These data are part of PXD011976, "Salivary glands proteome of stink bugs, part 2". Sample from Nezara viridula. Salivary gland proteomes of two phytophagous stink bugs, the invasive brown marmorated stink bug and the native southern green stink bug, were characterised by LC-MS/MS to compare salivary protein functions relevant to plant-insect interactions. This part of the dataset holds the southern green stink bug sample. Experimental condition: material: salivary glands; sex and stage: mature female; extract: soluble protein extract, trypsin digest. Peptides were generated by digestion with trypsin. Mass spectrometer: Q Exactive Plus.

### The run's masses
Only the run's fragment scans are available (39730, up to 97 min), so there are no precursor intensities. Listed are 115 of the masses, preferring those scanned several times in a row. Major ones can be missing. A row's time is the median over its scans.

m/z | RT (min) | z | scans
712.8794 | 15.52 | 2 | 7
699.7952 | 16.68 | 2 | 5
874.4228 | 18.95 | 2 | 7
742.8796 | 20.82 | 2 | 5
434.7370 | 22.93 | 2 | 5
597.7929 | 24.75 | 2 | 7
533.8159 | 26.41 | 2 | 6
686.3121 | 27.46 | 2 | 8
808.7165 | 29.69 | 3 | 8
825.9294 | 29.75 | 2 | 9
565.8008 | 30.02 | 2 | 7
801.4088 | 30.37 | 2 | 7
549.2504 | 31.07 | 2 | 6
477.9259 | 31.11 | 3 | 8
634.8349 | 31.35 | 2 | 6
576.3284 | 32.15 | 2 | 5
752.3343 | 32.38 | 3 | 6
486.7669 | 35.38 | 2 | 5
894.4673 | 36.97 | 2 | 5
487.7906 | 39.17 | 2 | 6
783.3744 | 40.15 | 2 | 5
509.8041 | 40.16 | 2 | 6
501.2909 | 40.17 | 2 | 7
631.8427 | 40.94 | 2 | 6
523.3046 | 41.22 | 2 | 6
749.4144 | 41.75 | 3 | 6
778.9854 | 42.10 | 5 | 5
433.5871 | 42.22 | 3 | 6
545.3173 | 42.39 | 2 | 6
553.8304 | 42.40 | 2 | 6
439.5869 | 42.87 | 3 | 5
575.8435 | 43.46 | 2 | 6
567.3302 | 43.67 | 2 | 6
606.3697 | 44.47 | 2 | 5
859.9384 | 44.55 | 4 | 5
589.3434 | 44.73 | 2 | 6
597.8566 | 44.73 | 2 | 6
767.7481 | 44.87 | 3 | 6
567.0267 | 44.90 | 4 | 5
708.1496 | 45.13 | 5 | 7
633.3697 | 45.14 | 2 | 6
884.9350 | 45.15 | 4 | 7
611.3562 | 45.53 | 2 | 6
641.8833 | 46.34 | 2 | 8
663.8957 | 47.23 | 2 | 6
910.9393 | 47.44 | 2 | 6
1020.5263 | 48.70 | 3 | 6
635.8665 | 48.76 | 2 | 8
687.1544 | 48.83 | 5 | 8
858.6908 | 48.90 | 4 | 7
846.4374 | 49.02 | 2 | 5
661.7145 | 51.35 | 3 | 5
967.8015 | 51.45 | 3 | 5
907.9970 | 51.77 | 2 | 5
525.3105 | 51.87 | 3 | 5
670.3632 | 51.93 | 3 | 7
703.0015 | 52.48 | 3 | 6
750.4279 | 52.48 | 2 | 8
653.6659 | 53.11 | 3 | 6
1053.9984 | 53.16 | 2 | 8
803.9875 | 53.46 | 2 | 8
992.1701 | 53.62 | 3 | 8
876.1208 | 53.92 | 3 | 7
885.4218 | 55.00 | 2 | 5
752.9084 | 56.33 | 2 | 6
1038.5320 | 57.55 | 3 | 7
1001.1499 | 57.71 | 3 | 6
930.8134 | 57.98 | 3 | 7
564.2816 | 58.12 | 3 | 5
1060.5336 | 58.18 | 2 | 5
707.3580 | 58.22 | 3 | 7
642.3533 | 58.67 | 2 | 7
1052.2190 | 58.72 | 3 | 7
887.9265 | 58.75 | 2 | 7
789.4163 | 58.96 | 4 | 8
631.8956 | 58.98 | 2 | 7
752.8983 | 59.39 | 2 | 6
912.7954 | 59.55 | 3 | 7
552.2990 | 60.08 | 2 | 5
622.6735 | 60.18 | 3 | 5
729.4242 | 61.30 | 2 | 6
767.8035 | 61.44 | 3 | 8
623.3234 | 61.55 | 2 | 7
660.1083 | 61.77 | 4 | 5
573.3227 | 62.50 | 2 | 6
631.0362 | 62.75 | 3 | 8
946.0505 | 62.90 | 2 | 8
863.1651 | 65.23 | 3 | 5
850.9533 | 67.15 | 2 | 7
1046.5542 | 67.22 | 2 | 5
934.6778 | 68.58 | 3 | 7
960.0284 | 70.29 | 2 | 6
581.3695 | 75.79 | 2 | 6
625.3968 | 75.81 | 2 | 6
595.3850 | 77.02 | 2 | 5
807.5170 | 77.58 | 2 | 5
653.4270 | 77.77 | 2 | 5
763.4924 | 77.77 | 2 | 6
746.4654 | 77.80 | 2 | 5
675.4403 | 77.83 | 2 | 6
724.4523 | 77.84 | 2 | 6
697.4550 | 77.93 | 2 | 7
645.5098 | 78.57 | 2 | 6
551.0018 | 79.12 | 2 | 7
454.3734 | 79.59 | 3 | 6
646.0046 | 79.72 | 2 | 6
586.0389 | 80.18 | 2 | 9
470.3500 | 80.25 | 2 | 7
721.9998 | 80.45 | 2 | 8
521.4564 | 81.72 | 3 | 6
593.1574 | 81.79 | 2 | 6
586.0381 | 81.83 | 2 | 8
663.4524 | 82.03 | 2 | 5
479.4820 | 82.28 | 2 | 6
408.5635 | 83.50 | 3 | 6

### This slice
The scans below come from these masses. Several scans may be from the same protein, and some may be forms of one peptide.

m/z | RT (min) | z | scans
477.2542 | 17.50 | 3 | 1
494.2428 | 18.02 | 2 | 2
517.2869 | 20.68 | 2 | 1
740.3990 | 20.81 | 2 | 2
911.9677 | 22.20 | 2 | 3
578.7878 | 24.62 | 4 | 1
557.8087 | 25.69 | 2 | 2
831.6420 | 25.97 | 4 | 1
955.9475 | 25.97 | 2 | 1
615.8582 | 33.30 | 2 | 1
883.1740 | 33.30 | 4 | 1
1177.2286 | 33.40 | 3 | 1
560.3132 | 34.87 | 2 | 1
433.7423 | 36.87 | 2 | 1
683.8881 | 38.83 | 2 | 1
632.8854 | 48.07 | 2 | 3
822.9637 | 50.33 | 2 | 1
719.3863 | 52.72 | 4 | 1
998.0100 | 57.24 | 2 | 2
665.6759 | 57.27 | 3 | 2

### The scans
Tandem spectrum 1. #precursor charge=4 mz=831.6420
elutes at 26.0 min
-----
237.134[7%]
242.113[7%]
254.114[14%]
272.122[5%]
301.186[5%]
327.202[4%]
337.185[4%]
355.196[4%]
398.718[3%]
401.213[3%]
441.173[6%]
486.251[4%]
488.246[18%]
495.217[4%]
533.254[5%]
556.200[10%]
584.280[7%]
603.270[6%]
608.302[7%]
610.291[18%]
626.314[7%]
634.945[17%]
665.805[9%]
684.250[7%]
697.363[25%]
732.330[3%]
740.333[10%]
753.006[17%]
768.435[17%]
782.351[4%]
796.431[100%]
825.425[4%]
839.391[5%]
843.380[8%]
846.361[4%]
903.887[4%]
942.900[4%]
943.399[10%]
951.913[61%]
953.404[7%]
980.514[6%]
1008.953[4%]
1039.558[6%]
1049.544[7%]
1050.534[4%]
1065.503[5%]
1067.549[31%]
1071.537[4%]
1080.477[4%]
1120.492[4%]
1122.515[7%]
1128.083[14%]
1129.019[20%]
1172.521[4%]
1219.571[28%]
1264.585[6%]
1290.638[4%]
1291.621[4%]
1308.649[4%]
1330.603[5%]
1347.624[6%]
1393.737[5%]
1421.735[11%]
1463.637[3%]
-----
Assignments: [(237.13, "b2-NH3+"), (242.11, "internal SPG"), (254.11, "internal PSS-H2O"), (272.12, "internal PSS"), (355.20, "internal PGSL"), (398.72, "b7++"), (401.21, "y3+"), (441.17, "internal PNND"), (488.25, "y4+"), (533.25, "y9++"), (556.20, "internal PNNDD"), (584.28, "b5+"), (603.27, "y5+"), (610.29, "y11++"), (634.95, "y17+++"), (665.81, "y12-NH3++"), (697.36, "b6+"), (740.33, "y6+"), (753.01, "y21+++"), (768.44, "a7+"), (796.43, "b7+"), (839.39, "y7+"), (843.38, "y24+++"), (846.36, "y15++"), (942.90, "y17-H2O++"), (943.40, "y17-NH3++"), (951.91, "y17++"), (980.51, "b9+"), (1039.56, "a10+"), (1049.54, "b10-H2O+"), (1050.53, "b10-NH3+"), (1065.50, "y9+"), (1067.55, "b10+"), (1080.48, "y20++"), (1120.49, "y21-NH3++"), (1122.52, "y10+"), (1129.02, "y21++"), (1172.52, "y22++"), (1219.57, "y11+"), (1264.59, "y24++"), (1290.64, "b13-H2O+"), (1291.62, "b13-NH3+"), (1308.65, "b13+"), (1330.60, "y12-NH3+"), (1347.62, "y12+"), (1393.74, "a14+"), (1421.74, "b14+")]
Top candidate: RPNSELVPSSPGSLPNNDDQPGPEVHDSPER
Confidence in the match: firm

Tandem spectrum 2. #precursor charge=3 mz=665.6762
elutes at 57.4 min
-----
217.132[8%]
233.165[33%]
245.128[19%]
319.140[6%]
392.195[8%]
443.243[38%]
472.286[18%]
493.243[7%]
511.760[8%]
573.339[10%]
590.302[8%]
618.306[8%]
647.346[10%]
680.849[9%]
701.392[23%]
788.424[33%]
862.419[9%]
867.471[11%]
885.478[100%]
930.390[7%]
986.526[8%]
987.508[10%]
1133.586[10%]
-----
Assignments: [(217.13, "internal PF-CO"), (233.17, "a2+"), (245.13, "internal PF"), (319.14, "internal FGN"), (392.20, "internal PFF"), (443.24, "y8++"), (472.29, "y4+"), (493.24, "internal PFFT"), (573.34, "y5+"), (618.31, "b5+"), (680.85, "y12-NH3++"), (701.39, "y6+"), (788.42, "y7+"), (862.42, "b7+"), (867.47, "y8-H2O+"), (885.48, "y8+"), (986.53, "y9+"), (1133.59, "y10+")]
Top candidate: IFGNWPFFTPSQTSPIR
Confidence in the match: firm

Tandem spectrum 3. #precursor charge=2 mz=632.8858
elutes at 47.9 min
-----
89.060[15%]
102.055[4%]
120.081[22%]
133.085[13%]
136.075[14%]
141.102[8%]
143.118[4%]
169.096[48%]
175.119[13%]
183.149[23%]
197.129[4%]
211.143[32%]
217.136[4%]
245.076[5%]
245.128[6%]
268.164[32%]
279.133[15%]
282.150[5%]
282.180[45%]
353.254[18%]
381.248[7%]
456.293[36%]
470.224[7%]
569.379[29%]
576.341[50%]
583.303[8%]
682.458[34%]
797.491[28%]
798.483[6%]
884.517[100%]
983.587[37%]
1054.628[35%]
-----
Assignments: [(141.10, "internal PA-CO"), (169.10, "internal PA"), (175.12, "y1+"), (183.15, "a2+"), (211.14, "b2+"), (268.16, "internal PAV"), (282.18, "b3+"), (353.25, "a4+"), (381.25, "b4+"), (456.29, "y4+"), (470.22, "internal PAVSD"), (569.38, "y5+"), (576.34, "y11++"), (583.30, "b6+"), (682.46, "y6+"), (797.49, "y7+"), (884.52, "y8+"), (983.59, "y9+"), (1054.63, "y10+")]
Top candidate: LPAVSDILPAIR
Confidence in the match: firm

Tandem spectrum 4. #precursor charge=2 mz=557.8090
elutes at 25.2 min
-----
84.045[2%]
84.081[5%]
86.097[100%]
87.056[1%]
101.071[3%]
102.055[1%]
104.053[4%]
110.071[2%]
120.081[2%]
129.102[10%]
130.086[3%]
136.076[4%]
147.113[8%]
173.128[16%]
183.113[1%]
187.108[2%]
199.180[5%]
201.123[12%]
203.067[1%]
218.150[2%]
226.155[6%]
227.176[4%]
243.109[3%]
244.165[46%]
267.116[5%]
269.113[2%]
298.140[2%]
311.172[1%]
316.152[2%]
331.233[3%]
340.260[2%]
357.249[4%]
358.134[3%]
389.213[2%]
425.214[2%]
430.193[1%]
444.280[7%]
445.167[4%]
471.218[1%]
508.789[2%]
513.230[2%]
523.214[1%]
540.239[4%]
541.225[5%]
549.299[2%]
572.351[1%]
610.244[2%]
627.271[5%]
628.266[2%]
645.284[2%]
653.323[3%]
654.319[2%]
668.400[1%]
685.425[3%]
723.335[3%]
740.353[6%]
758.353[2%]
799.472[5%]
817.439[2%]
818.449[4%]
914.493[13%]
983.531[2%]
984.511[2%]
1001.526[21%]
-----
Assignments: [(84.05, "imm(Q-NH3)"), (84.08, "imm(K-NH3)"), (86.10, "imm(L/I)"), (87.06, "imm(N)"), (101.07, "imm(Q)"), (129.10, "y1-H2O+"), (130.09, "y1-NH3+"), (147.11, "y1+"), (173.13, "a2+"), (183.11, "b2-H2O+"), (201.12, "b2+"), (203.07, "internal SD"), (226.16, "y2-H2O+"), (243.11, "internal NQ"), (244.17, "y2+"), (298.14, "b3-H2O+"), (316.15, "b3+"), (357.25, "y3+"), (358.13, "internal DNQ"), (430.19, "b4+"), (444.28, "y4+"), (445.17, "internal SDNQ"), (471.22, "internal DNQL"), (540.24, "b5-H2O+"), (541.23, "b5-NH3+"), (549.30, "parent-NH3++"), (653.32, "b6-H2O+"), (668.40, "y6-NH3+"), (685.43, "y6+"), (740.35, "b7-H2O+"), (799.47, "y7+"), (914.49, "y8+"), (1001.53, "y9+")]
Top candidate: ISDNQLSIPK
Confidence in the match: firm

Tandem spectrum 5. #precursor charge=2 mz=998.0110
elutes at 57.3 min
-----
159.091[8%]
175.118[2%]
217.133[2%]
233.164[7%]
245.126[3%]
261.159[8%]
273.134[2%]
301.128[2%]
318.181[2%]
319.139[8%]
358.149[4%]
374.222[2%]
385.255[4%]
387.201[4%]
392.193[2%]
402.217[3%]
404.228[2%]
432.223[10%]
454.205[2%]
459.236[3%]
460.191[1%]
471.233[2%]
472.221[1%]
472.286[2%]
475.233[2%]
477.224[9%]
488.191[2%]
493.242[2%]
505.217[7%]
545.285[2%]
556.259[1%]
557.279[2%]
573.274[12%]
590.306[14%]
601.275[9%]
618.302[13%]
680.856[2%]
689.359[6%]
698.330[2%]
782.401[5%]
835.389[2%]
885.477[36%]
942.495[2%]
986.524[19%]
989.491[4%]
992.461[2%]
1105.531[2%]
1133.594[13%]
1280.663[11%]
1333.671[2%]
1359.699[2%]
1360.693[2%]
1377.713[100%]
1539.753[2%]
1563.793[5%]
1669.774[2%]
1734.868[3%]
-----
Same neutral mass as scan 2, in a different charge state and at about the same time. The peaks in common include scan 2's b5+, y4+, y8+, y9+ and y10+.
Assignments: [(159.09, "imm(W)"), (175.12, "y1+"), (217.13, "internal PF-CO"), (233.16, "a2+"), (245.13, "internal PF"), (261.16, "b2+"), (273.13, "internal NW-CO"), (301.13, "internal NW"), (318.18, "b3+"), (319.14, "internal FGN"), (358.15, "internal GNW"), (385.26, "y3+"), (392.19, "internal PFF"), (404.23, "a4+"), (432.22, "b4+"), (472.29, "y4+"), (493.24, "internal PFFT"), (505.22, "internal FGNW"), (590.31, "a5+"), (601.28, "b5-NH3+"), (618.30, "b5+"), (689.36, "y12++"), (698.33, "b6-NH3+"), (782.40, "y13++"), (885.48, "y8+"), (986.52, "y9+"), (989.49, "parent-NH3++"), (992.46, "b8-NH3+"), (1133.59, "y10+"), (1280.66, "y11+"), (1359.70, "y12-H2O+"), (1360.69, "y12-NH3+"), (1377.71, "y12+"), (1563.79, "y13+"), (1734.87, "y15+")]
Top candidate: IFGNWPFFTPSQTSPIR
Confidence in the match: firm

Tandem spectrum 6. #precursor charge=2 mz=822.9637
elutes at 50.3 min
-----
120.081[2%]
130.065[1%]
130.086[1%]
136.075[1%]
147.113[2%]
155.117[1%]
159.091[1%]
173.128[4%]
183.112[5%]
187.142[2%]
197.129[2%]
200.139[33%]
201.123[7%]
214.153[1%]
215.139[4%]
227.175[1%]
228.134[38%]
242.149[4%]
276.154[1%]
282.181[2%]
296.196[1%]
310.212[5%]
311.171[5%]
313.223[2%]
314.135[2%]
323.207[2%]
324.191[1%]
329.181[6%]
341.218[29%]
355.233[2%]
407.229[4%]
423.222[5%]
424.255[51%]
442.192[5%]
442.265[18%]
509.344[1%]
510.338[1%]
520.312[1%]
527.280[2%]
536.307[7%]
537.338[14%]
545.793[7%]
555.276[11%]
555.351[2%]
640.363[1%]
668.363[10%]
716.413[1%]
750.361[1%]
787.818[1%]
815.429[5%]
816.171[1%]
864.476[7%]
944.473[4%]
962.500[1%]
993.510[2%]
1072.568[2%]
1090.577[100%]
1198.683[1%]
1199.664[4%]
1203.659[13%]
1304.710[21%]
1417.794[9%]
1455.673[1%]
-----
Assignments: [(120.08, "imm(F)"), (130.09, "y1-NH3+"), (147.11, "y1+"), (187.14, "internal LT-CO"), (197.13, "internal LT-H2O"), (200.14, "a2+"), (214.15, "internal QI-CO"), (215.14, "internal LT"), (227.18, "internal LL"), (228.13, "b2+"), (242.15, "internal QI"), (276.15, "y2+"), (311.17, "internal SQI-H2O"), (313.22, "a3+"), (314.14, "internal PES"), (323.21, "b3-H2O+"), (324.19, "b3-NH3+"), (329.18, "internal SQI"), (341.22, "b3+"), (355.23, "internal QII"), (423.22, "y3+"), (424.26, "b4-H2O+"), (442.19, "internal PESQ"), (442.27, "b4+"), (536.31, "y4+"), (537.34, "b5-H2O+"), (545.79, "y9++"), (555.28, "internal PESQI"), (555.35, "b5+"), (668.36, "internal PESQII"), (864.48, "y7+"), (1072.57, "y9-H2O+"), (1090.58, "y9+"), (1203.66, "y10+"), (1304.71, "y11+"), (1417.79, "y12+")]
Top candidate: NLLTIPESQIIFEK
Confidence in the match: firm

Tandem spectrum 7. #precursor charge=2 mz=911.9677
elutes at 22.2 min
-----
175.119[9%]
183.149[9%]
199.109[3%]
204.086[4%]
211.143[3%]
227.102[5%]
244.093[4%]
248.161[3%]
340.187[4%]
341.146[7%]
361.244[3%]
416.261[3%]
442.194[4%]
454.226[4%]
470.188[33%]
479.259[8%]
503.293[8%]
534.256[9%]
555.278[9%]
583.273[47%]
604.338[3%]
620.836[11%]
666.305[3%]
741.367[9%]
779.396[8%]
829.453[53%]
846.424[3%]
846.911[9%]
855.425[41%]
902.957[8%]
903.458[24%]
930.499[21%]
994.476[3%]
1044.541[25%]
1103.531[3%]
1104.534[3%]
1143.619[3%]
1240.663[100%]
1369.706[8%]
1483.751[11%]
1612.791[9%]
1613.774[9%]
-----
Assignments: [(175.12, "y1+"), (183.15, "a2+"), (199.11, "internal TP"), (211.14, "b2+"), (227.10, "internal PE"), (244.09, "internal EN"), (340.19, "b3+"), (341.15, "internal PEN"), (416.26, "y3+"), (454.23, "b4+"), (470.19, "internal PENE"), (503.29, "y4+"), (555.28, "a5+"), (583.27, "b5+"), (604.34, "y5+"), (620.84, "y11++"), (666.31, "internal PENEPV"), (779.40, "b7+"), (829.45, "y7+"), (846.42, "y15-H2O++"), (846.91, "y15-NH3++"), (855.43, "y15++"), (902.96, "parent-H2O++"), (903.46, "parent-NH3++"), (930.50, "y8+"), (994.48, "b9+"), (1044.54, "y9+"), (1143.62, "y10+"), (1240.66, "y11+"), (1369.71, "y12+"), (1483.75, "y13+"), (1612.79, "y14+")]
Top candidate: IPENEPVNTPQTSQIR
Confidence in the match: firm

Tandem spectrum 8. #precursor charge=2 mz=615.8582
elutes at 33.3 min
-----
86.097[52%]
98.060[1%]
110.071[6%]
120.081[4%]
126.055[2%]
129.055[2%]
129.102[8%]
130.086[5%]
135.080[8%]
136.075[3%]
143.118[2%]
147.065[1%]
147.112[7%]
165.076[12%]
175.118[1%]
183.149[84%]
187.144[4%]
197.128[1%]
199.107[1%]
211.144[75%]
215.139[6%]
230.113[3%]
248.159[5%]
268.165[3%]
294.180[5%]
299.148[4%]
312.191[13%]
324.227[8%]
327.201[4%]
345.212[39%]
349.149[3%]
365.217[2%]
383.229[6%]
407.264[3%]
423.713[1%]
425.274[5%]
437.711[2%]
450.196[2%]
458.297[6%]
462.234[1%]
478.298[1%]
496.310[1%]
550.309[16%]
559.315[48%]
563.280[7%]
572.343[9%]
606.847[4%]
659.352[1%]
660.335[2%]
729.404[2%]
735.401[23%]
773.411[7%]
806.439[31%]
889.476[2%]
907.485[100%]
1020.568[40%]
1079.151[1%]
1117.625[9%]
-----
Assignments: [(86.10, "imm(L/I)"), (129.10, "y1-H2O+"), (130.09, "y1-NH3+"), (136.08, "imm(Y)"), (147.11, "y1+"), (183.15, "a2+"), (187.14, "internal IT-CO"), (197.13, "internal IT-H2O"), (199.11, "internal PT"), (211.14, "b2+"), (215.14, "internal IT"), (248.16, "y2+"), (294.18, "internal PIT-H2O"), (312.19, "internal PIT"), (324.23, "b3+"), (327.20, "y3-H2O+"), (345.21, "y3+"), (349.15, "internal AYN"), (383.23, "internal PITA"), (407.26, "b4-H2O+"), (425.27, "b4+"), (450.20, "internal TAYN"), (458.30, "y4+"), (462.23, "internal AYNL"), (478.30, "b5-H2O+"), (496.31, "b5+"), (550.31, "y10-H2O++"), (559.32, "y10++"), (572.34, "y5+"), (606.85, "parent-H2O++"), (660.34, "internal PITAYN"), (735.40, "y6+"), (773.41, "b7+"), (806.44, "y7+"), (889.48, "y8-H2O+"), (907.49, "y8+"), (1020.57, "y9+"), (1117.63, "y10+")]
Top candidate: LPITAYNLPTK
Confidence in the match: firm

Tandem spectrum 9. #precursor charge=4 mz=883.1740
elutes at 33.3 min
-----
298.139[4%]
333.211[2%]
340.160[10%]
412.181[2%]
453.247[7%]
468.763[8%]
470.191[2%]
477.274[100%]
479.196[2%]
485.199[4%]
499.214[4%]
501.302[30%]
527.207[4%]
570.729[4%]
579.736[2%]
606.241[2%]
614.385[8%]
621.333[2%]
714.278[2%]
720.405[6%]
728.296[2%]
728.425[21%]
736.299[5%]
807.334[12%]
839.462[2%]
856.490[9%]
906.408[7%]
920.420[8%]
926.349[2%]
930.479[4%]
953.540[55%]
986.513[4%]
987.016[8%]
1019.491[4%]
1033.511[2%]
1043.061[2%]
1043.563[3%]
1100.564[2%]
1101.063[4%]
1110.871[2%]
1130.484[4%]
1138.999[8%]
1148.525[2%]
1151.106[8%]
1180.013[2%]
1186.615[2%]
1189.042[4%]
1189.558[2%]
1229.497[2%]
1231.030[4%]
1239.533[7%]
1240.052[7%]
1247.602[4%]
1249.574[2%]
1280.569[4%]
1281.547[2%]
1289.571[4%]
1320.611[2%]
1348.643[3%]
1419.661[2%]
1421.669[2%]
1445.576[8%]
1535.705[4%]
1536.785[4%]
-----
Assignments: [(298.14, "internal PEA"), (333.21, "y3+"), (340.16, "internal PQN"), (412.18, "internal PEAN"), (453.25, "internal PQNL"), (468.76, "y9-NH3++"), (477.27, "y9++"), (485.20, "internal PSNAD"), (499.21, "b5+"), (501.30, "y5+"), (527.21, "internal PEAND"), (614.39, "y6+"), (621.33, "internal PQNLPA"), (728.30, "b7+"), (728.43, "y7+"), (839.46, "y8-NH3+"), (856.49, "y8+"), (926.35, "b9-NH3+"), (953.54, "y9+"), (986.51, "y19++"), (987.02, "y19++ isotope"), (1043.06, "y20++"), (1043.56, "y20++ isotope"), (1100.56, "y21++"), (1101.06, "y21++ isotope"), (1151.11, "y22++"), (1186.62, "y23++"), (1229.50, "b12+"), (1231.03, "b24-NH3++"), (1239.53, "b24++"), (1280.57, "b25-NH3++"), (1445.58, "b14+"), (1536.79, "y15+")]
Top candidate: NSPEANDNTNTATDIIANHPSNADVPQNLPAVSK
Confidence in the match: good

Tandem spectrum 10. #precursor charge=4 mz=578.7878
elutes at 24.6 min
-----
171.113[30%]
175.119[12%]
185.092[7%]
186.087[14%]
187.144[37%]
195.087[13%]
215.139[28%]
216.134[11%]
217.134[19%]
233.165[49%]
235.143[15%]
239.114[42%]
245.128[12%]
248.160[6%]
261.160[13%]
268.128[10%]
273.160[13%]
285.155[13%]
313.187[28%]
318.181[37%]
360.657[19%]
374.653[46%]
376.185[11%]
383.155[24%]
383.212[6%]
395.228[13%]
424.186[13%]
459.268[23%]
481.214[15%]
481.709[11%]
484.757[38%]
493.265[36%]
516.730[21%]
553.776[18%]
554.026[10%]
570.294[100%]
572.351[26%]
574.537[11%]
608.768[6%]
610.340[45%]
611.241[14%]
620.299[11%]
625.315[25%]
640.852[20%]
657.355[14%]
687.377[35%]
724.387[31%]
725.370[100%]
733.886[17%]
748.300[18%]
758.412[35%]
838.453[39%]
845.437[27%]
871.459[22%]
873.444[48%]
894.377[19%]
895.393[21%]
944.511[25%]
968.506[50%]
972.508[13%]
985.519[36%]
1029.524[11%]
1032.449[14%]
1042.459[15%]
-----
Assignments: [(239.11, "b2+"), (248.16, "y2+"), (285.16, "internal VNA"), (313.19, "internal PSK"), (374.65, "b6++"), (395.23, "y3+"), (424.19, "b7++"), (481.21, "b8++"), (484.76, "y8++"), (516.73, "b9++"), (574.54, "parent-NH3++++"), (608.77, "b11++"), (611.24, "b5+"), (625.32, "y5+"), (640.85, "y11++"), (724.39, "y6+"), (748.30, "b6+"), (871.46, "y7+"), (968.51, "y8+"), (1032.45, "b9+")]
Top candidate: THENEHVNAPSKPFVTEFTK
Confidence in the match: firm
Another precursor seems to contribute: AVFIDGGIHAR, charge 2, m/z 578.32; its peaks: b2+ 171.11, y1+ 175.12, b3+ 318.18, y3+ 383.21, y6+ 610.34, y7+ 725.37, y8+ 838.45, y9+ 985.52

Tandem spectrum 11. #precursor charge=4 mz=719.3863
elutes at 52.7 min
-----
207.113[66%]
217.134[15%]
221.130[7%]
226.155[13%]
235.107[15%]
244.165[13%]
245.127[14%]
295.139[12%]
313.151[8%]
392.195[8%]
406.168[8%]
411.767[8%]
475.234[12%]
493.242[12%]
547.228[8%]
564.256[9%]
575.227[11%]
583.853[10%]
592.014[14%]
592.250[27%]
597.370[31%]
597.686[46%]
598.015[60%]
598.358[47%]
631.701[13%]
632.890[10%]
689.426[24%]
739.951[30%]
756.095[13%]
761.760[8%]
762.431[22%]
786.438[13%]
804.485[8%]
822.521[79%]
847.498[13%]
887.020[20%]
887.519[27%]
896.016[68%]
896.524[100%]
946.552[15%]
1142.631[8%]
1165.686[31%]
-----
Assignments: [(207.11, "a2+"), (217.13, "internal PF-CO"), (226.16, "y2-H2O+"), (235.11, "b2+"), (244.17, "y2+"), (245.13, "internal PF"), (295.14, "internal PSQ-H2O"), (313.15, "internal PSQ"), (392.20, "internal PFF"), (406.17, "b4+"), (411.77, "y7++"), (493.24, "internal PFFT"), (564.26, "a5+"), (575.23, "b5-NH3+"), (592.25, "b5+"), (597.37, "y5+"), (597.69, "y16+++"), (598.02, "y16+++ isotope"), (632.89, "y11++"), (689.43, "y12++"), (739.95, "y13++"), (761.76, "y20+++"), (822.52, "y7+"), (847.50, "y15++"), (887.02, "y16-H2O++"), (887.52, "y16-NH3++"), (896.02, "y16++"), (896.52, "y16++ isotope"), (946.55, "y17++"), (1165.69, "y10+")]
Top candidate: SFGNWPFFTPSQTLVTEIPKPQKPK
Confidence in the match: firm

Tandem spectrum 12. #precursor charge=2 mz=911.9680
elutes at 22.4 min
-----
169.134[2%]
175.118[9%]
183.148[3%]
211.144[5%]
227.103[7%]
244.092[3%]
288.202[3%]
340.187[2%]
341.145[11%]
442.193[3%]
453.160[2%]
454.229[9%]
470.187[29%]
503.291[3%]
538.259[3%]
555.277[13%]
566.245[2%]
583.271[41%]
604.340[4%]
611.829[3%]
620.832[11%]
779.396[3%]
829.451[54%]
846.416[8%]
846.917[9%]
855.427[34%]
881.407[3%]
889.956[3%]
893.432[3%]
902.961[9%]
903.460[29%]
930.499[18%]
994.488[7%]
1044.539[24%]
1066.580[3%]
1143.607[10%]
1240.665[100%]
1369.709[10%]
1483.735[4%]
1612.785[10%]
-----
Same precursor as scan 7 and at about the same time. The peaks in common include that scan's y9+, y10+, y11+, y11++, y12+, y13+, y14+ and y15++.
Assignments: [(175.12, "y1+"), (183.15, "a2+"), (211.14, "b2+"), (227.10, "internal PE"), (244.09, "internal EN"), (288.20, "y2+"), (340.19, "b3+"), (341.15, "internal PEN"), (454.23, "b4+"), (470.19, "internal PENE"), (503.29, "y4+"), (555.28, "a5+"), (566.25, "b5-NH3+"), (583.27, "b5+"), (604.34, "y5+"), (611.83, "y11-H2O++"), (620.83, "y11++"), (779.40, "b7+"), (829.45, "y7+"), (846.42, "y15-H2O++"), (846.92, "y15-NH3++"), (855.43, "y15++"), (893.43, "b8+"), (902.96, "parent-H2O++"), (903.46, "parent-NH3++"), (930.50, "y8+"), (994.49, "b9+"), (1044.54, "y9+"), (1143.61, "y10+"), (1240.67, "y11+"), (1369.71, "y12+"), (1483.74, "y13+"), (1612.79, "y14+")]
Top candidate: IPENEPVNTPQTSQIR
Confidence in the match: firm

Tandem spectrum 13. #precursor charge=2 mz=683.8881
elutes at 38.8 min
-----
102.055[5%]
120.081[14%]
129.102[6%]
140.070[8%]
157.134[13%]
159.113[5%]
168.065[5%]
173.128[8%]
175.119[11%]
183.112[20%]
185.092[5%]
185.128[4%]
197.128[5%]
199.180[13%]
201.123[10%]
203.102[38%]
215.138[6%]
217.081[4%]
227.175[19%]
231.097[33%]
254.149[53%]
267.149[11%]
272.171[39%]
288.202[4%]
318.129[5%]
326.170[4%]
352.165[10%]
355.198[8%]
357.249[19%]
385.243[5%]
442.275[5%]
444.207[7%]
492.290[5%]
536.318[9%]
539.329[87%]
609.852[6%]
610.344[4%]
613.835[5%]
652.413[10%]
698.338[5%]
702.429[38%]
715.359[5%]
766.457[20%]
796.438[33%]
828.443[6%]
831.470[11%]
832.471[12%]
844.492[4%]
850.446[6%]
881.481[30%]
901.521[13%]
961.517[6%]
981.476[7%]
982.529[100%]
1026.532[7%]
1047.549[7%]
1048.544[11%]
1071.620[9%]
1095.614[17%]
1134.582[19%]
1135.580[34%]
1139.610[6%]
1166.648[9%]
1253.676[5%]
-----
Assignments: [(157.13, "internal AI-CO"), (173.13, "a2+"), (175.12, "y1+"), (183.11, "b2-H2O+"), (185.13, "internal AI"), (197.13, "internal IT-H2O"), (201.12, "b2+"), (215.14, "internal IT"), (217.08, "internal TD"), (254.15, "b3-H2O+"), (272.17, "y2+"), (357.25, "a4+"), (385.24, "b4+"), (442.28, "y4+"), (444.21, "internal ITDN"), (539.33, "y5+"), (652.41, "y6+"), (698.34, "b7-NH3+"), (715.36, "b7+"), (766.46, "y7+"), (828.44, "b8+"), (881.48, "y8+"), (1166.65, "y11+"), (1253.68, "y12+")]
Top candidate: LSAITDNLPGIPR
Confidence in the match: firm
Another precursor seems to contribute: TESSEEPLGFLR, charge 2, m/z 682.84; its peaks: b2+ 231.10, y2+ 288.20, b3+ 318.13, y4+ 492.29, y6+ 702.43, y7+ 831.47, y9+ 1047.55, y10+ 1134.58

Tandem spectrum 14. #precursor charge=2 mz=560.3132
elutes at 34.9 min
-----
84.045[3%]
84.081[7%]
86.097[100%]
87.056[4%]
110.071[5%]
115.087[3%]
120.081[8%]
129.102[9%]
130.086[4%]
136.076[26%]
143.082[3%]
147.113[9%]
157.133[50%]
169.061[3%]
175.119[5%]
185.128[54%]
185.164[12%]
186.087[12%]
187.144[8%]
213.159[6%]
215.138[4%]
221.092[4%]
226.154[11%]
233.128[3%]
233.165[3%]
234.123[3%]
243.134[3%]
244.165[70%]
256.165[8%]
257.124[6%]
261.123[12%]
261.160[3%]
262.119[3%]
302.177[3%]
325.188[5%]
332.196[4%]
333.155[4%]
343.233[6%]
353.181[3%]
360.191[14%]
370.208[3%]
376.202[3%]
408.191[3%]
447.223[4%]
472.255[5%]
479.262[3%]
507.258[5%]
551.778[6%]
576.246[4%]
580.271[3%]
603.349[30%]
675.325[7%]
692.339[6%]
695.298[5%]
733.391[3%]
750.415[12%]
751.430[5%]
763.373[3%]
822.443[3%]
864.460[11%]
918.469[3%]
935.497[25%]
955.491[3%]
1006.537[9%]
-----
Assignments: [(84.08, "imm(K-NH3)"), (86.10, "imm(L/I)"), (87.06, "imm(N)"), (115.09, "internal AA-CO"), (120.08, "imm(F)"), (129.10, "y1-H2O+"), (130.09, "y1-NH3+"), (136.08, "imm(Y)"), (143.08, "internal AA"), (147.11, "y1+"), (157.13, "a2+"), (185.13, "b2+"), (186.09, "internal AN"), (226.15, "y2-H2O+"), (233.13, "internal PY-CO"), (234.12, "internal NF-CO"), (244.17, "y2+"), (256.17, "b3+"), (257.12, "internal AAN"), (261.12, "internal PY"), (262.12, "internal NF"), (302.18, "y5++"), (333.16, "internal ANF"), (343.23, "y3+"), (353.18, "b4-NH3+"), (360.19, "internal PYV"), (370.21, "b4+"), (408.19, "internal FPY"), (507.26, "internal FPYV"), (603.35, "y5+"), (733.39, "y6-NH3+"), (750.42, "y6+"), (864.46, "y7+"), (918.47, "y8-NH3+"), (935.50, "y8+"), (1006.54, "y9+")]
Top candidate: LAANFPYVPK
Confidence in the match: firm

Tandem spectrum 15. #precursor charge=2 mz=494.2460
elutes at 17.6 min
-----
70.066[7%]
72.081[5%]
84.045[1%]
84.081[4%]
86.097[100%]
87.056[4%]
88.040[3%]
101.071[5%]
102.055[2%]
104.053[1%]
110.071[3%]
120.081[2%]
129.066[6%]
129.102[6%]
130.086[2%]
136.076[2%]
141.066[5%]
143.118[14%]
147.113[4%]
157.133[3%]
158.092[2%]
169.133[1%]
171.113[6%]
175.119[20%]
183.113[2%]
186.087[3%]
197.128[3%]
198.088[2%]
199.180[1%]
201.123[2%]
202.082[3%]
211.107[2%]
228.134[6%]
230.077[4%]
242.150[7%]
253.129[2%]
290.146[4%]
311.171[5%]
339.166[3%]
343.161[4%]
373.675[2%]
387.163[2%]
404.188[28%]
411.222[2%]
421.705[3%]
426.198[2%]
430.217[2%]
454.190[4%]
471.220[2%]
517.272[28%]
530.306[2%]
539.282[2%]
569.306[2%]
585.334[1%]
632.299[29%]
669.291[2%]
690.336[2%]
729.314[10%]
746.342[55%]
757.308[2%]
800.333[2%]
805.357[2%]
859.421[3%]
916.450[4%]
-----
Assignments: [(86.10, "imm(L/I)"), (87.06, "imm(N)"), (88.04, "imm(D)"), (101.07, "a2+"), (129.07, "b2+"), (143.12, "internal GL-CO"), (158.09, "y1-NH3+"), (171.11, "internal GL"), (175.12, "y1+"), (202.08, "internal ND-CO"), (228.13, "internal LN"), (230.08, "internal ND"), (242.15, "b3+"), (290.15, "y2+"), (339.17, "b4-NH3+"), (343.16, "internal LND"), (373.68, "y6++"), (387.16, "y3-NH3+"), (404.19, "y3+"), (421.71, "y7-NH3++"), (430.22, "y7++"), (454.19, "b5-NH3+"), (471.22, "b5+"), (517.27, "y4+"), (632.30, "y5+"), (729.31, "y6-NH3+"), (746.34, "y6+"), (859.42, "y7+"), (916.45, "y8+")]
Top candidate: AGLNDINDR
Confidence in the match: firm

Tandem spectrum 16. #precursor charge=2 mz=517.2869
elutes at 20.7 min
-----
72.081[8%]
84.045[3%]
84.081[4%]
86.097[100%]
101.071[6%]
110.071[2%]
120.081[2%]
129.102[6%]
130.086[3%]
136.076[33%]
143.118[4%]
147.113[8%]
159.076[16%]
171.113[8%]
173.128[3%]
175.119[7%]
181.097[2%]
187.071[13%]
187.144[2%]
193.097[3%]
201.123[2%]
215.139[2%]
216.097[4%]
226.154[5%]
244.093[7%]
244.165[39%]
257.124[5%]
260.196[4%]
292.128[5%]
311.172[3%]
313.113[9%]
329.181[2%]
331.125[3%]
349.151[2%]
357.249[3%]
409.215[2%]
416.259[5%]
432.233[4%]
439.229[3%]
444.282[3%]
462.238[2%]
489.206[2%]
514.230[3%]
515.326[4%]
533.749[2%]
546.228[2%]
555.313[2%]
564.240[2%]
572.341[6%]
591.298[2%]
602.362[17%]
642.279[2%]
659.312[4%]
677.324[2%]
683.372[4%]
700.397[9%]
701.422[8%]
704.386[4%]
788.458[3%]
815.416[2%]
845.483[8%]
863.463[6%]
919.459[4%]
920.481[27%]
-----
Assignments: [(84.05, "imm(Q-NH3)"), (84.08, "imm(K-NH3)"), (86.10, "imm(L/I)"), (101.07, "imm(Q)"), (129.10, "y1-H2O+"), (130.09, "y1-NH3+"), (136.08, "imm(Y)"), (143.12, "a2+"), (147.11, "y1+"), (171.11, "b2+"), (173.13, "internal SI-CO"), (201.12, "internal SI"), (216.10, "internal QS"), (226.15, "y2-H2O+"), (244.17, "y2+"), (257.12, "internal QQ"), (292.13, "internal YQ"), (311.17, "internal QSI-H2O"), (329.18, "internal QSI"), (349.15, "internal GYQ"), (357.25, "y3+"), (432.23, "y7++"), (444.28, "y4+"), (462.24, "b4+"), (555.31, "y5-NH3+"), (572.34, "y5+"), (659.31, "b6-H2O+"), (677.32, "b6+"), (683.37, "y6-NH3+"), (700.40, "y6+"), (863.46, "y7+"), (920.48, "y8+")]
Top candidate: IGYQQSIPK
Confidence in the match: firm

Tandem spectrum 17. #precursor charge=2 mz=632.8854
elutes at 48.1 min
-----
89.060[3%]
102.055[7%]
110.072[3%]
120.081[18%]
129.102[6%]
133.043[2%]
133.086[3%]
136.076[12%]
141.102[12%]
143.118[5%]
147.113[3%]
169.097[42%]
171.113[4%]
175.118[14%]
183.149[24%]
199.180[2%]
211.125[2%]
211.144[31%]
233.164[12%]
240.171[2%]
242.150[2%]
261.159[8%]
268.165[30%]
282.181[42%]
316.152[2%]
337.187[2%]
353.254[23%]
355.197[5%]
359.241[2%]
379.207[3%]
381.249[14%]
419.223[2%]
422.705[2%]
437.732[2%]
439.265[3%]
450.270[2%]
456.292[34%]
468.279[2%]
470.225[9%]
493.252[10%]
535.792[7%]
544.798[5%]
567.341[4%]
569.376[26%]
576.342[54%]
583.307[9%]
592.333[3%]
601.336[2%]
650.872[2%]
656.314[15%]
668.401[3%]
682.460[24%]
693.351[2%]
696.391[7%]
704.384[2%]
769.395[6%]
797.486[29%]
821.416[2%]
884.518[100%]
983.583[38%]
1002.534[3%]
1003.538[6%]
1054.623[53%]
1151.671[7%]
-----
Same precursor as scan 3 and at about the same time. Recurring here: that scan's y4+, y5+, y6+, y7+, y8+, y9+, y10+ and y11++.
Assignments: [(141.10, "internal PA-CO"), (143.12, "internal AV-CO"), (169.10, "internal PA"), (171.11, "internal AV"), (175.12, "y1+"), (183.15, "a2+"), (211.14, "b2+"), (268.17, "internal PAV"), (282.18, "b3+"), (316.15, "internal SDI"), (353.25, "a4+"), (355.20, "internal PAVS"), (359.24, "y3+"), (381.25, "b4+"), (439.27, "y4-NH3+"), (450.27, "b5-H2O+"), (456.29, "y4+"), (468.28, "b5+"), (470.23, "internal PAVSD"), (567.34, "y11-H2O++"), (569.38, "y5+"), (576.34, "y11++"), (583.31, "b6+"), (668.40, "a7+"), (682.46, "y6+"), (696.39, "b7+"), (797.49, "y7+"), (884.52, "y8+"), (983.58, "y9+"), (1054.62, "y10+"), (1151.67, "y11+")]
Top candidate: LPAVSDILPAIR
Confidence in the match: firm

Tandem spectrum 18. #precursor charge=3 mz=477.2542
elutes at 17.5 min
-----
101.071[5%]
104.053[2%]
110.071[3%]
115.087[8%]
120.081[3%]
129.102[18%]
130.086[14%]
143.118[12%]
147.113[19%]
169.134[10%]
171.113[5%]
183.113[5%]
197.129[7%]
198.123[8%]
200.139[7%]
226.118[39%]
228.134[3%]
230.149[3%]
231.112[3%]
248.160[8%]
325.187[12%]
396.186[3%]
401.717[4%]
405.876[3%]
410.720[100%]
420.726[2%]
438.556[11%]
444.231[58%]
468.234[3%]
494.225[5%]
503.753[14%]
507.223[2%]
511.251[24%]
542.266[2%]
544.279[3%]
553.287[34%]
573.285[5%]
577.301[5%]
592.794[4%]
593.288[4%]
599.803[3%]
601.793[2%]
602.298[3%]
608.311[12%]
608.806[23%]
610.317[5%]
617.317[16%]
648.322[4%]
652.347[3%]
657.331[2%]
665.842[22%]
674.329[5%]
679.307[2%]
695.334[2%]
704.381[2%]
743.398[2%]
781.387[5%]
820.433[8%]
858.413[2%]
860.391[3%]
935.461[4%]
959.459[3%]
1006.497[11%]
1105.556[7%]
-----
Assignments: [(101.07, "imm(Q)"), (104.05, "imm(M)"), (129.10, "y1-H2O+"), (130.09, "y1-NH3+"), (143.12, "internal VA-CO"), (147.11, "y1+"), (169.13, "a2+"), (171.11, "internal VA"), (197.13, "b2+"), (198.12, "internal PQ-CO"), (200.14, "internal QV-CO"), (226.12, "internal PQ"), (228.13, "internal QV"), (230.15, "y2-H2O+"), (248.16, "y2+"), (325.19, "b3+"), (401.72, "y7-H2O++"), (410.72, "y7++"), (444.23, "y12+++"), (468.23, "y8++"), (503.75, "y9++"), (511.25, "internal PQVAD"), (544.28, "y10-H2O++"), (553.29, "y10++"), (577.30, "y5+"), (593.29, "b6-NH3+"), (608.31, "y11-H2O++"), (608.81, "y11-NH3++"), (610.32, "b6+"), (617.32, "y11++"), (657.33, "y12-NH3++"), (665.84, "y12++"), (820.43, "y7+"), (935.46, "y8+"), (1006.50, "y9+"), (1105.56, "y10+")]
Top candidate: VPQVADSRPTMTK
Confidence in the match: firm

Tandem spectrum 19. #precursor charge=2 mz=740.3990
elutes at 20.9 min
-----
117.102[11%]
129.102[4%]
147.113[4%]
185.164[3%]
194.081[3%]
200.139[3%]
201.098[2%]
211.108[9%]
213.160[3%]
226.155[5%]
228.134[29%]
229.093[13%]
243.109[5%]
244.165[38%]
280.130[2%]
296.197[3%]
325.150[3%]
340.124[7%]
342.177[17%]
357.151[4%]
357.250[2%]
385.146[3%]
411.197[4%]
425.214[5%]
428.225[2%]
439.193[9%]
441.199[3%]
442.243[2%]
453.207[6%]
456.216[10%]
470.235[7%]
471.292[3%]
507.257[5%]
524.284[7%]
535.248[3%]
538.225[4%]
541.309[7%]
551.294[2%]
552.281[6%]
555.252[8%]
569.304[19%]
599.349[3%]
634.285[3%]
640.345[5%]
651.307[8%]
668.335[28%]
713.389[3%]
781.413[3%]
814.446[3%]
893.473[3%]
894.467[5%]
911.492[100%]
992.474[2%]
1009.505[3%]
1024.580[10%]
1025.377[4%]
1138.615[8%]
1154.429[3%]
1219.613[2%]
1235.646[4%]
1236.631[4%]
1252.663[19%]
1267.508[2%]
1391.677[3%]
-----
Assignments: [(129.10, "y1-H2O+"), (147.11, "y1+"), (200.14, "a2+"), (201.10, "internal NN-CO"), (211.11, "b2-NH3+"), (226.16, "y2-H2O+"), (228.13, "b2+"), (229.09, "internal NN"), (243.11, "internal QN"), (244.17, "y2+"), (325.15, "b3-NH3+"), (342.18, "b3+"), (357.15, "internal QNN"), (357.25, "y3+"), (428.23, "a4+"), (439.19, "b4-NH3+"), (456.22, "b4+"), (470.24, "internal QNNL"), (471.29, "y4+"), (541.31, "a5+"), (551.29, "b5-H2O+"), (552.28, "b5-NH3+"), (555.25, "internal PTNQN"), (569.30, "b5+"), (599.35, "y5+"), (668.34, "internal PTNQNI"), (713.39, "y6+"), (814.45, "y7+"), (894.47, "y8-NH3+"), (911.49, "y8+"), (992.47, "b9-NH3+"), (1009.51, "b9+"), (1024.58, "y9+"), (1138.62, "y10+"), (1219.61, "b11-NH3+"), (1235.65, "y11-NH3+"), (1236.63, "b11+"), (1252.66, "y11+")]
Top candidate: VQNNLPTNQNIPK
Confidence in the match: firm

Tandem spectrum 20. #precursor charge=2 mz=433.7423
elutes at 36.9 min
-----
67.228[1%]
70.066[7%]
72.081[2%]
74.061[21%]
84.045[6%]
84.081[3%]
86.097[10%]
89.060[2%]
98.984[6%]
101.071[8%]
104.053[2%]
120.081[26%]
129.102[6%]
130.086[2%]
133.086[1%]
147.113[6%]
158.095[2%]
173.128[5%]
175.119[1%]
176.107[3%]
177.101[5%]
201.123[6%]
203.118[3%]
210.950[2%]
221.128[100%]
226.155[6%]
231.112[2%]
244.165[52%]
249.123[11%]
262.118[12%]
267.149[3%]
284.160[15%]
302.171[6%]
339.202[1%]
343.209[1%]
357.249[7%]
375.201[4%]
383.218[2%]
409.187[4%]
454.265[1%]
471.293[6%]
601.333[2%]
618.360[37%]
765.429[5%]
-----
Assignments: [(70.07, "imm(P)"), (74.06, "a1+"), (84.08, "imm(K-NH3)"), (86.10, "imm(L/I)"), (120.08, "imm(F)"), (129.10, "y1-H2O+"), (130.09, "y1-NH3+"), (147.11, "y1+"), (221.13, "a2+"), (226.16, "y2-H2O+"), (231.11, "b2-H2O+"), (244.17, "y2+"), (249.12, "b2+"), (262.12, "internal FN"), (357.25, "y3+"), (375.20, "internal FNL"), (383.22, "y6++"), (409.19, "internal FFN"), (454.27, "y4-NH3+"), (471.29, "y4+"), (601.33, "y5-NH3+"), (618.36, "y5+"), (765.43, "y6+")]
Top candidate: TFFNLPK
Confidence in the match: firm

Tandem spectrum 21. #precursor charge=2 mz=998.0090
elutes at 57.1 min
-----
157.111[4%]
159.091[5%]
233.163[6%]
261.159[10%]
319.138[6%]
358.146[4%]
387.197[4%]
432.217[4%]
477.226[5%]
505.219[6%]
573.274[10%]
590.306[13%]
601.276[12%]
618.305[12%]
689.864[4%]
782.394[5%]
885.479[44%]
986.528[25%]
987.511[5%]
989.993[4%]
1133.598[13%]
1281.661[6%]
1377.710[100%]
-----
Same neutral mass as scan 2, at another charge and at about the same time. Recurring here: scan 2's b5+, y8+, y9+ and y10+.
Assignments: [(159.09, "imm(W)"), (233.16, "a2+"), (261.16, "b2+"), (319.14, "internal FGN"), (432.22, "b4+"), (505.22, "internal FGNW"), (590.31, "a5+"), (601.28, "b5-NH3+"), (618.31, "b5+"), (782.39, "y13++"), (885.48, "y8+"), (986.53, "y9+"), (1133.60, "y10+"), (1377.71, "y12+")]
Top candidate: IFGNWPFFTPSQTSPIR
Confidence in the match: good

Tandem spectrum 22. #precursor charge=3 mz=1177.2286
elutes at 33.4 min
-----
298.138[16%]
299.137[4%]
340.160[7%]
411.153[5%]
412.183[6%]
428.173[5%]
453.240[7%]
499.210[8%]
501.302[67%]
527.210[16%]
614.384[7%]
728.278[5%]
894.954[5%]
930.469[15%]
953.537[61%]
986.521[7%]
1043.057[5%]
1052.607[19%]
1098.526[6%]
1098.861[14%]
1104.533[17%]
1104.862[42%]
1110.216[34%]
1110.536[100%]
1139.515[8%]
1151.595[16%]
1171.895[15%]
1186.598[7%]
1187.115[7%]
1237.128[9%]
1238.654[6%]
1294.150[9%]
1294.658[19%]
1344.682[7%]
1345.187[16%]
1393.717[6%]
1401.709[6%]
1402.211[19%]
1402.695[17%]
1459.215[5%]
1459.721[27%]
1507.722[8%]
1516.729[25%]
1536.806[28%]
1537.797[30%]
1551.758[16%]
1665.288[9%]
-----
Same neutral mass as scan 9, at another charge and at about the same time. Recurring here: scan 9's b5+, y5+, y6+, y9+, y15+, y19++, y20++ and y23++.
Assignments: [(298.14, "internal PEA"), (299.14, "b3+"), (340.16, "internal PQN"), (411.15, "b4-NH3+"), (412.18, "internal PEAN"), (428.17, "b4+"), (499.21, "b5+"), (501.30, "y5+"), (527.21, "internal PEAND"), (614.38, "y6+"), (728.28, "b7+"), (953.54, "y9+"), (986.52, "y19++"), (1043.06, "y20++"), (1052.61, "y10+"), (1186.60, "y23++"), (1237.13, "y24++"), (1238.65, "y12+"), (1294.15, "y25++"), (1294.66, "y25++ isotope"), (1344.68, "y26++"), (1345.19, "y26++ isotope"), (1401.71, "y27++"), (1402.21, "y27++ isotope"), (1459.22, "y28++"), (1507.72, "y29-NH3++"), (1536.81, "y15+"), (1537.80, "y15+ isotope"), (1551.76, "y30++")]
Top candidate: NSPEANDNTNTATDIIANHPSNADVPQNLPAVSK
Confidence in the match: firm

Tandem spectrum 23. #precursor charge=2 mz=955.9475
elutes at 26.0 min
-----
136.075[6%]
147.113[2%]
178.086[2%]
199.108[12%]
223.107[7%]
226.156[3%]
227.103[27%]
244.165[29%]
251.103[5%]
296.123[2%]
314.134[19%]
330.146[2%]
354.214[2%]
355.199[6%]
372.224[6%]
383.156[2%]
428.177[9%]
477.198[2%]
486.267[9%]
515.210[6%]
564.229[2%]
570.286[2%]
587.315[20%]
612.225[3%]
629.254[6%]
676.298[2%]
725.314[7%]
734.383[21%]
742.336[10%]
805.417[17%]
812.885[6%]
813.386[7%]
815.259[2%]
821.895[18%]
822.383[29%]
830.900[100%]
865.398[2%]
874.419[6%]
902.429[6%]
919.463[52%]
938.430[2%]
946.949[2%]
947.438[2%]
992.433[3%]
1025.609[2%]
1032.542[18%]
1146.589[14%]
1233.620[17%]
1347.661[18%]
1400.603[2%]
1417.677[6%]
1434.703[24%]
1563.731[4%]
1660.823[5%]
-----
Assignments: [(136.08, "imm(Y)"), (147.11, "y1+"), (199.11, "internal PE-CO"), (223.11, "a2+"), (226.16, "y2-H2O+"), (227.10, "internal PE"), (244.17, "y2+"), (251.10, "b2+"), (296.12, "internal SPE-H2O"), (314.13, "internal SPE"), (330.15, "b3-H2O+"), (354.21, "y3-H2O+"), (355.20, "y3-NH3+"), (372.22, "y3+"), (428.18, "internal PESN"), (477.20, "b4+"), (486.27, "y4+"), (515.21, "internal PESNS"), (564.23, "b5+"), (570.29, "y5-NH3+"), (587.32, "y5+"), (629.25, "internal PESNSN"), (734.38, "y6+"), (805.42, "y7+"), (821.90, "y15-H2O++"), (822.38, "y15-NH3++"), (830.90, "y15++"), (874.42, "y16++"), (902.43, "y8-NH3+"), (919.46, "y8+"), (946.95, "parent-H2O++"), (947.44, "parent-NH3++"), (992.43, "b9+"), (1032.54, "y9+"), (1146.59, "y10+"), (1233.62, "y11+"), (1347.66, "y12+"), (1417.68, "y13-NH3+"), (1434.70, "y13+"), (1563.73, "y14+")]
Top candidate: YSPESNSNINAFTNQPK
Confidence in the match: firm

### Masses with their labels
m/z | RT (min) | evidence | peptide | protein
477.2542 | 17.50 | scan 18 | VPQVADSRPTMTK | Uncharacterized protein (A0A9P0MP64)
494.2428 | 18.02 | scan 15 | AGLNDINDR | Uncharacterized protein (A0A9P0MP64)
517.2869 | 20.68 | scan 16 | IGYQQSIPK | Uncharacterized protein (A0A9P0MP64)
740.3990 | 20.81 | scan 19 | VQNNLPTNQNIPK | Uncharacterized protein (A0A9P0MP64)
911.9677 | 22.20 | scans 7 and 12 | IPENEPVNTPQTSQIR | Uncharacterized protein (A0A9P0MP64)
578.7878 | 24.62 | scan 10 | THENEHVNAPSKPFVTEFTK | Uncharacterized protein (A0A9P0MP64)
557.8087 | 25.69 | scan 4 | ISDNQLSIPK | Uncharacterized protein (A0A9P0MP64)
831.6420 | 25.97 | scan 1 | RPNSELVPSSPGSLPNNDDQPGPEVHDSPER | Uncharacterized protein (A0A9P0MP64)
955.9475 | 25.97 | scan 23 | YSPESNSNINAFTNQPK | Uncharacterized protein (A0A9P0MP64)
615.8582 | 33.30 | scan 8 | LPITAYNLPTK | Uncharacterized protein (A0A9P0MP64)
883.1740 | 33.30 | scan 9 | NSPEANDNTNTATDIIANHPSNADVPQNLPAVSK | Uncharacterized protein (A0A9P0MP64)
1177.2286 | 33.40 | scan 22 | NSPEANDNTNTATDIIANHPSNADVPQNLPAVSK | Uncharacterized protein (A0A9P0MP64)
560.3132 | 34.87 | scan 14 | LAANFPYVPK | Uncharacterized protein (A0A9P0MP64)
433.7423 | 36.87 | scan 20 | TFFNLPK | Uncharacterized protein (A0A9P0MP64)
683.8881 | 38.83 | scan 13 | LSAITDNLPGIPR | Uncharacterized protein (A0A9P0MP64)
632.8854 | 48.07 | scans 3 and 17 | LPAVSDILPAIR | Uncharacterized protein (A0A9P0MP64)
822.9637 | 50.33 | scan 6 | NLLTIPESQIIFEK | Uncharacterized protein (A0A9P0MP64)
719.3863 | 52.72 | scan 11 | SFGNWPFFTPSQTLVTEIPKPQKPK | Uncharacterized protein (A0A9P0MP64)
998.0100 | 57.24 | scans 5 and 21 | IFGNWPFFTPSQTSPIR | Uncharacterized protein (A0A9P0MP64)
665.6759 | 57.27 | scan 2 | IFGNWPFFTPSQTSPIR | Uncharacterized protein (A0A9P0MP64)

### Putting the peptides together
- Scans 1, 2, 3, 4, 5, 6, 7, 8, 9, 10, 11, 12, 13, 14, 15, 16, 17, 18, 19, 20, 21, 22 and 23: 18 peptides of Uncharacterized protein (NEZAVI_LOCUS11039, A0A9P0MP64). These scans cover residues 1484-1513, 1517-1532, 1549-1557, 1601-1614, 1621-1637, 1639-1684, 1714-1723, 1804-1816, 1830-1849, 1865-1898, 1924-1954, 1970-1980, 2148-2164 and 2217-2229 of its 3951 residues.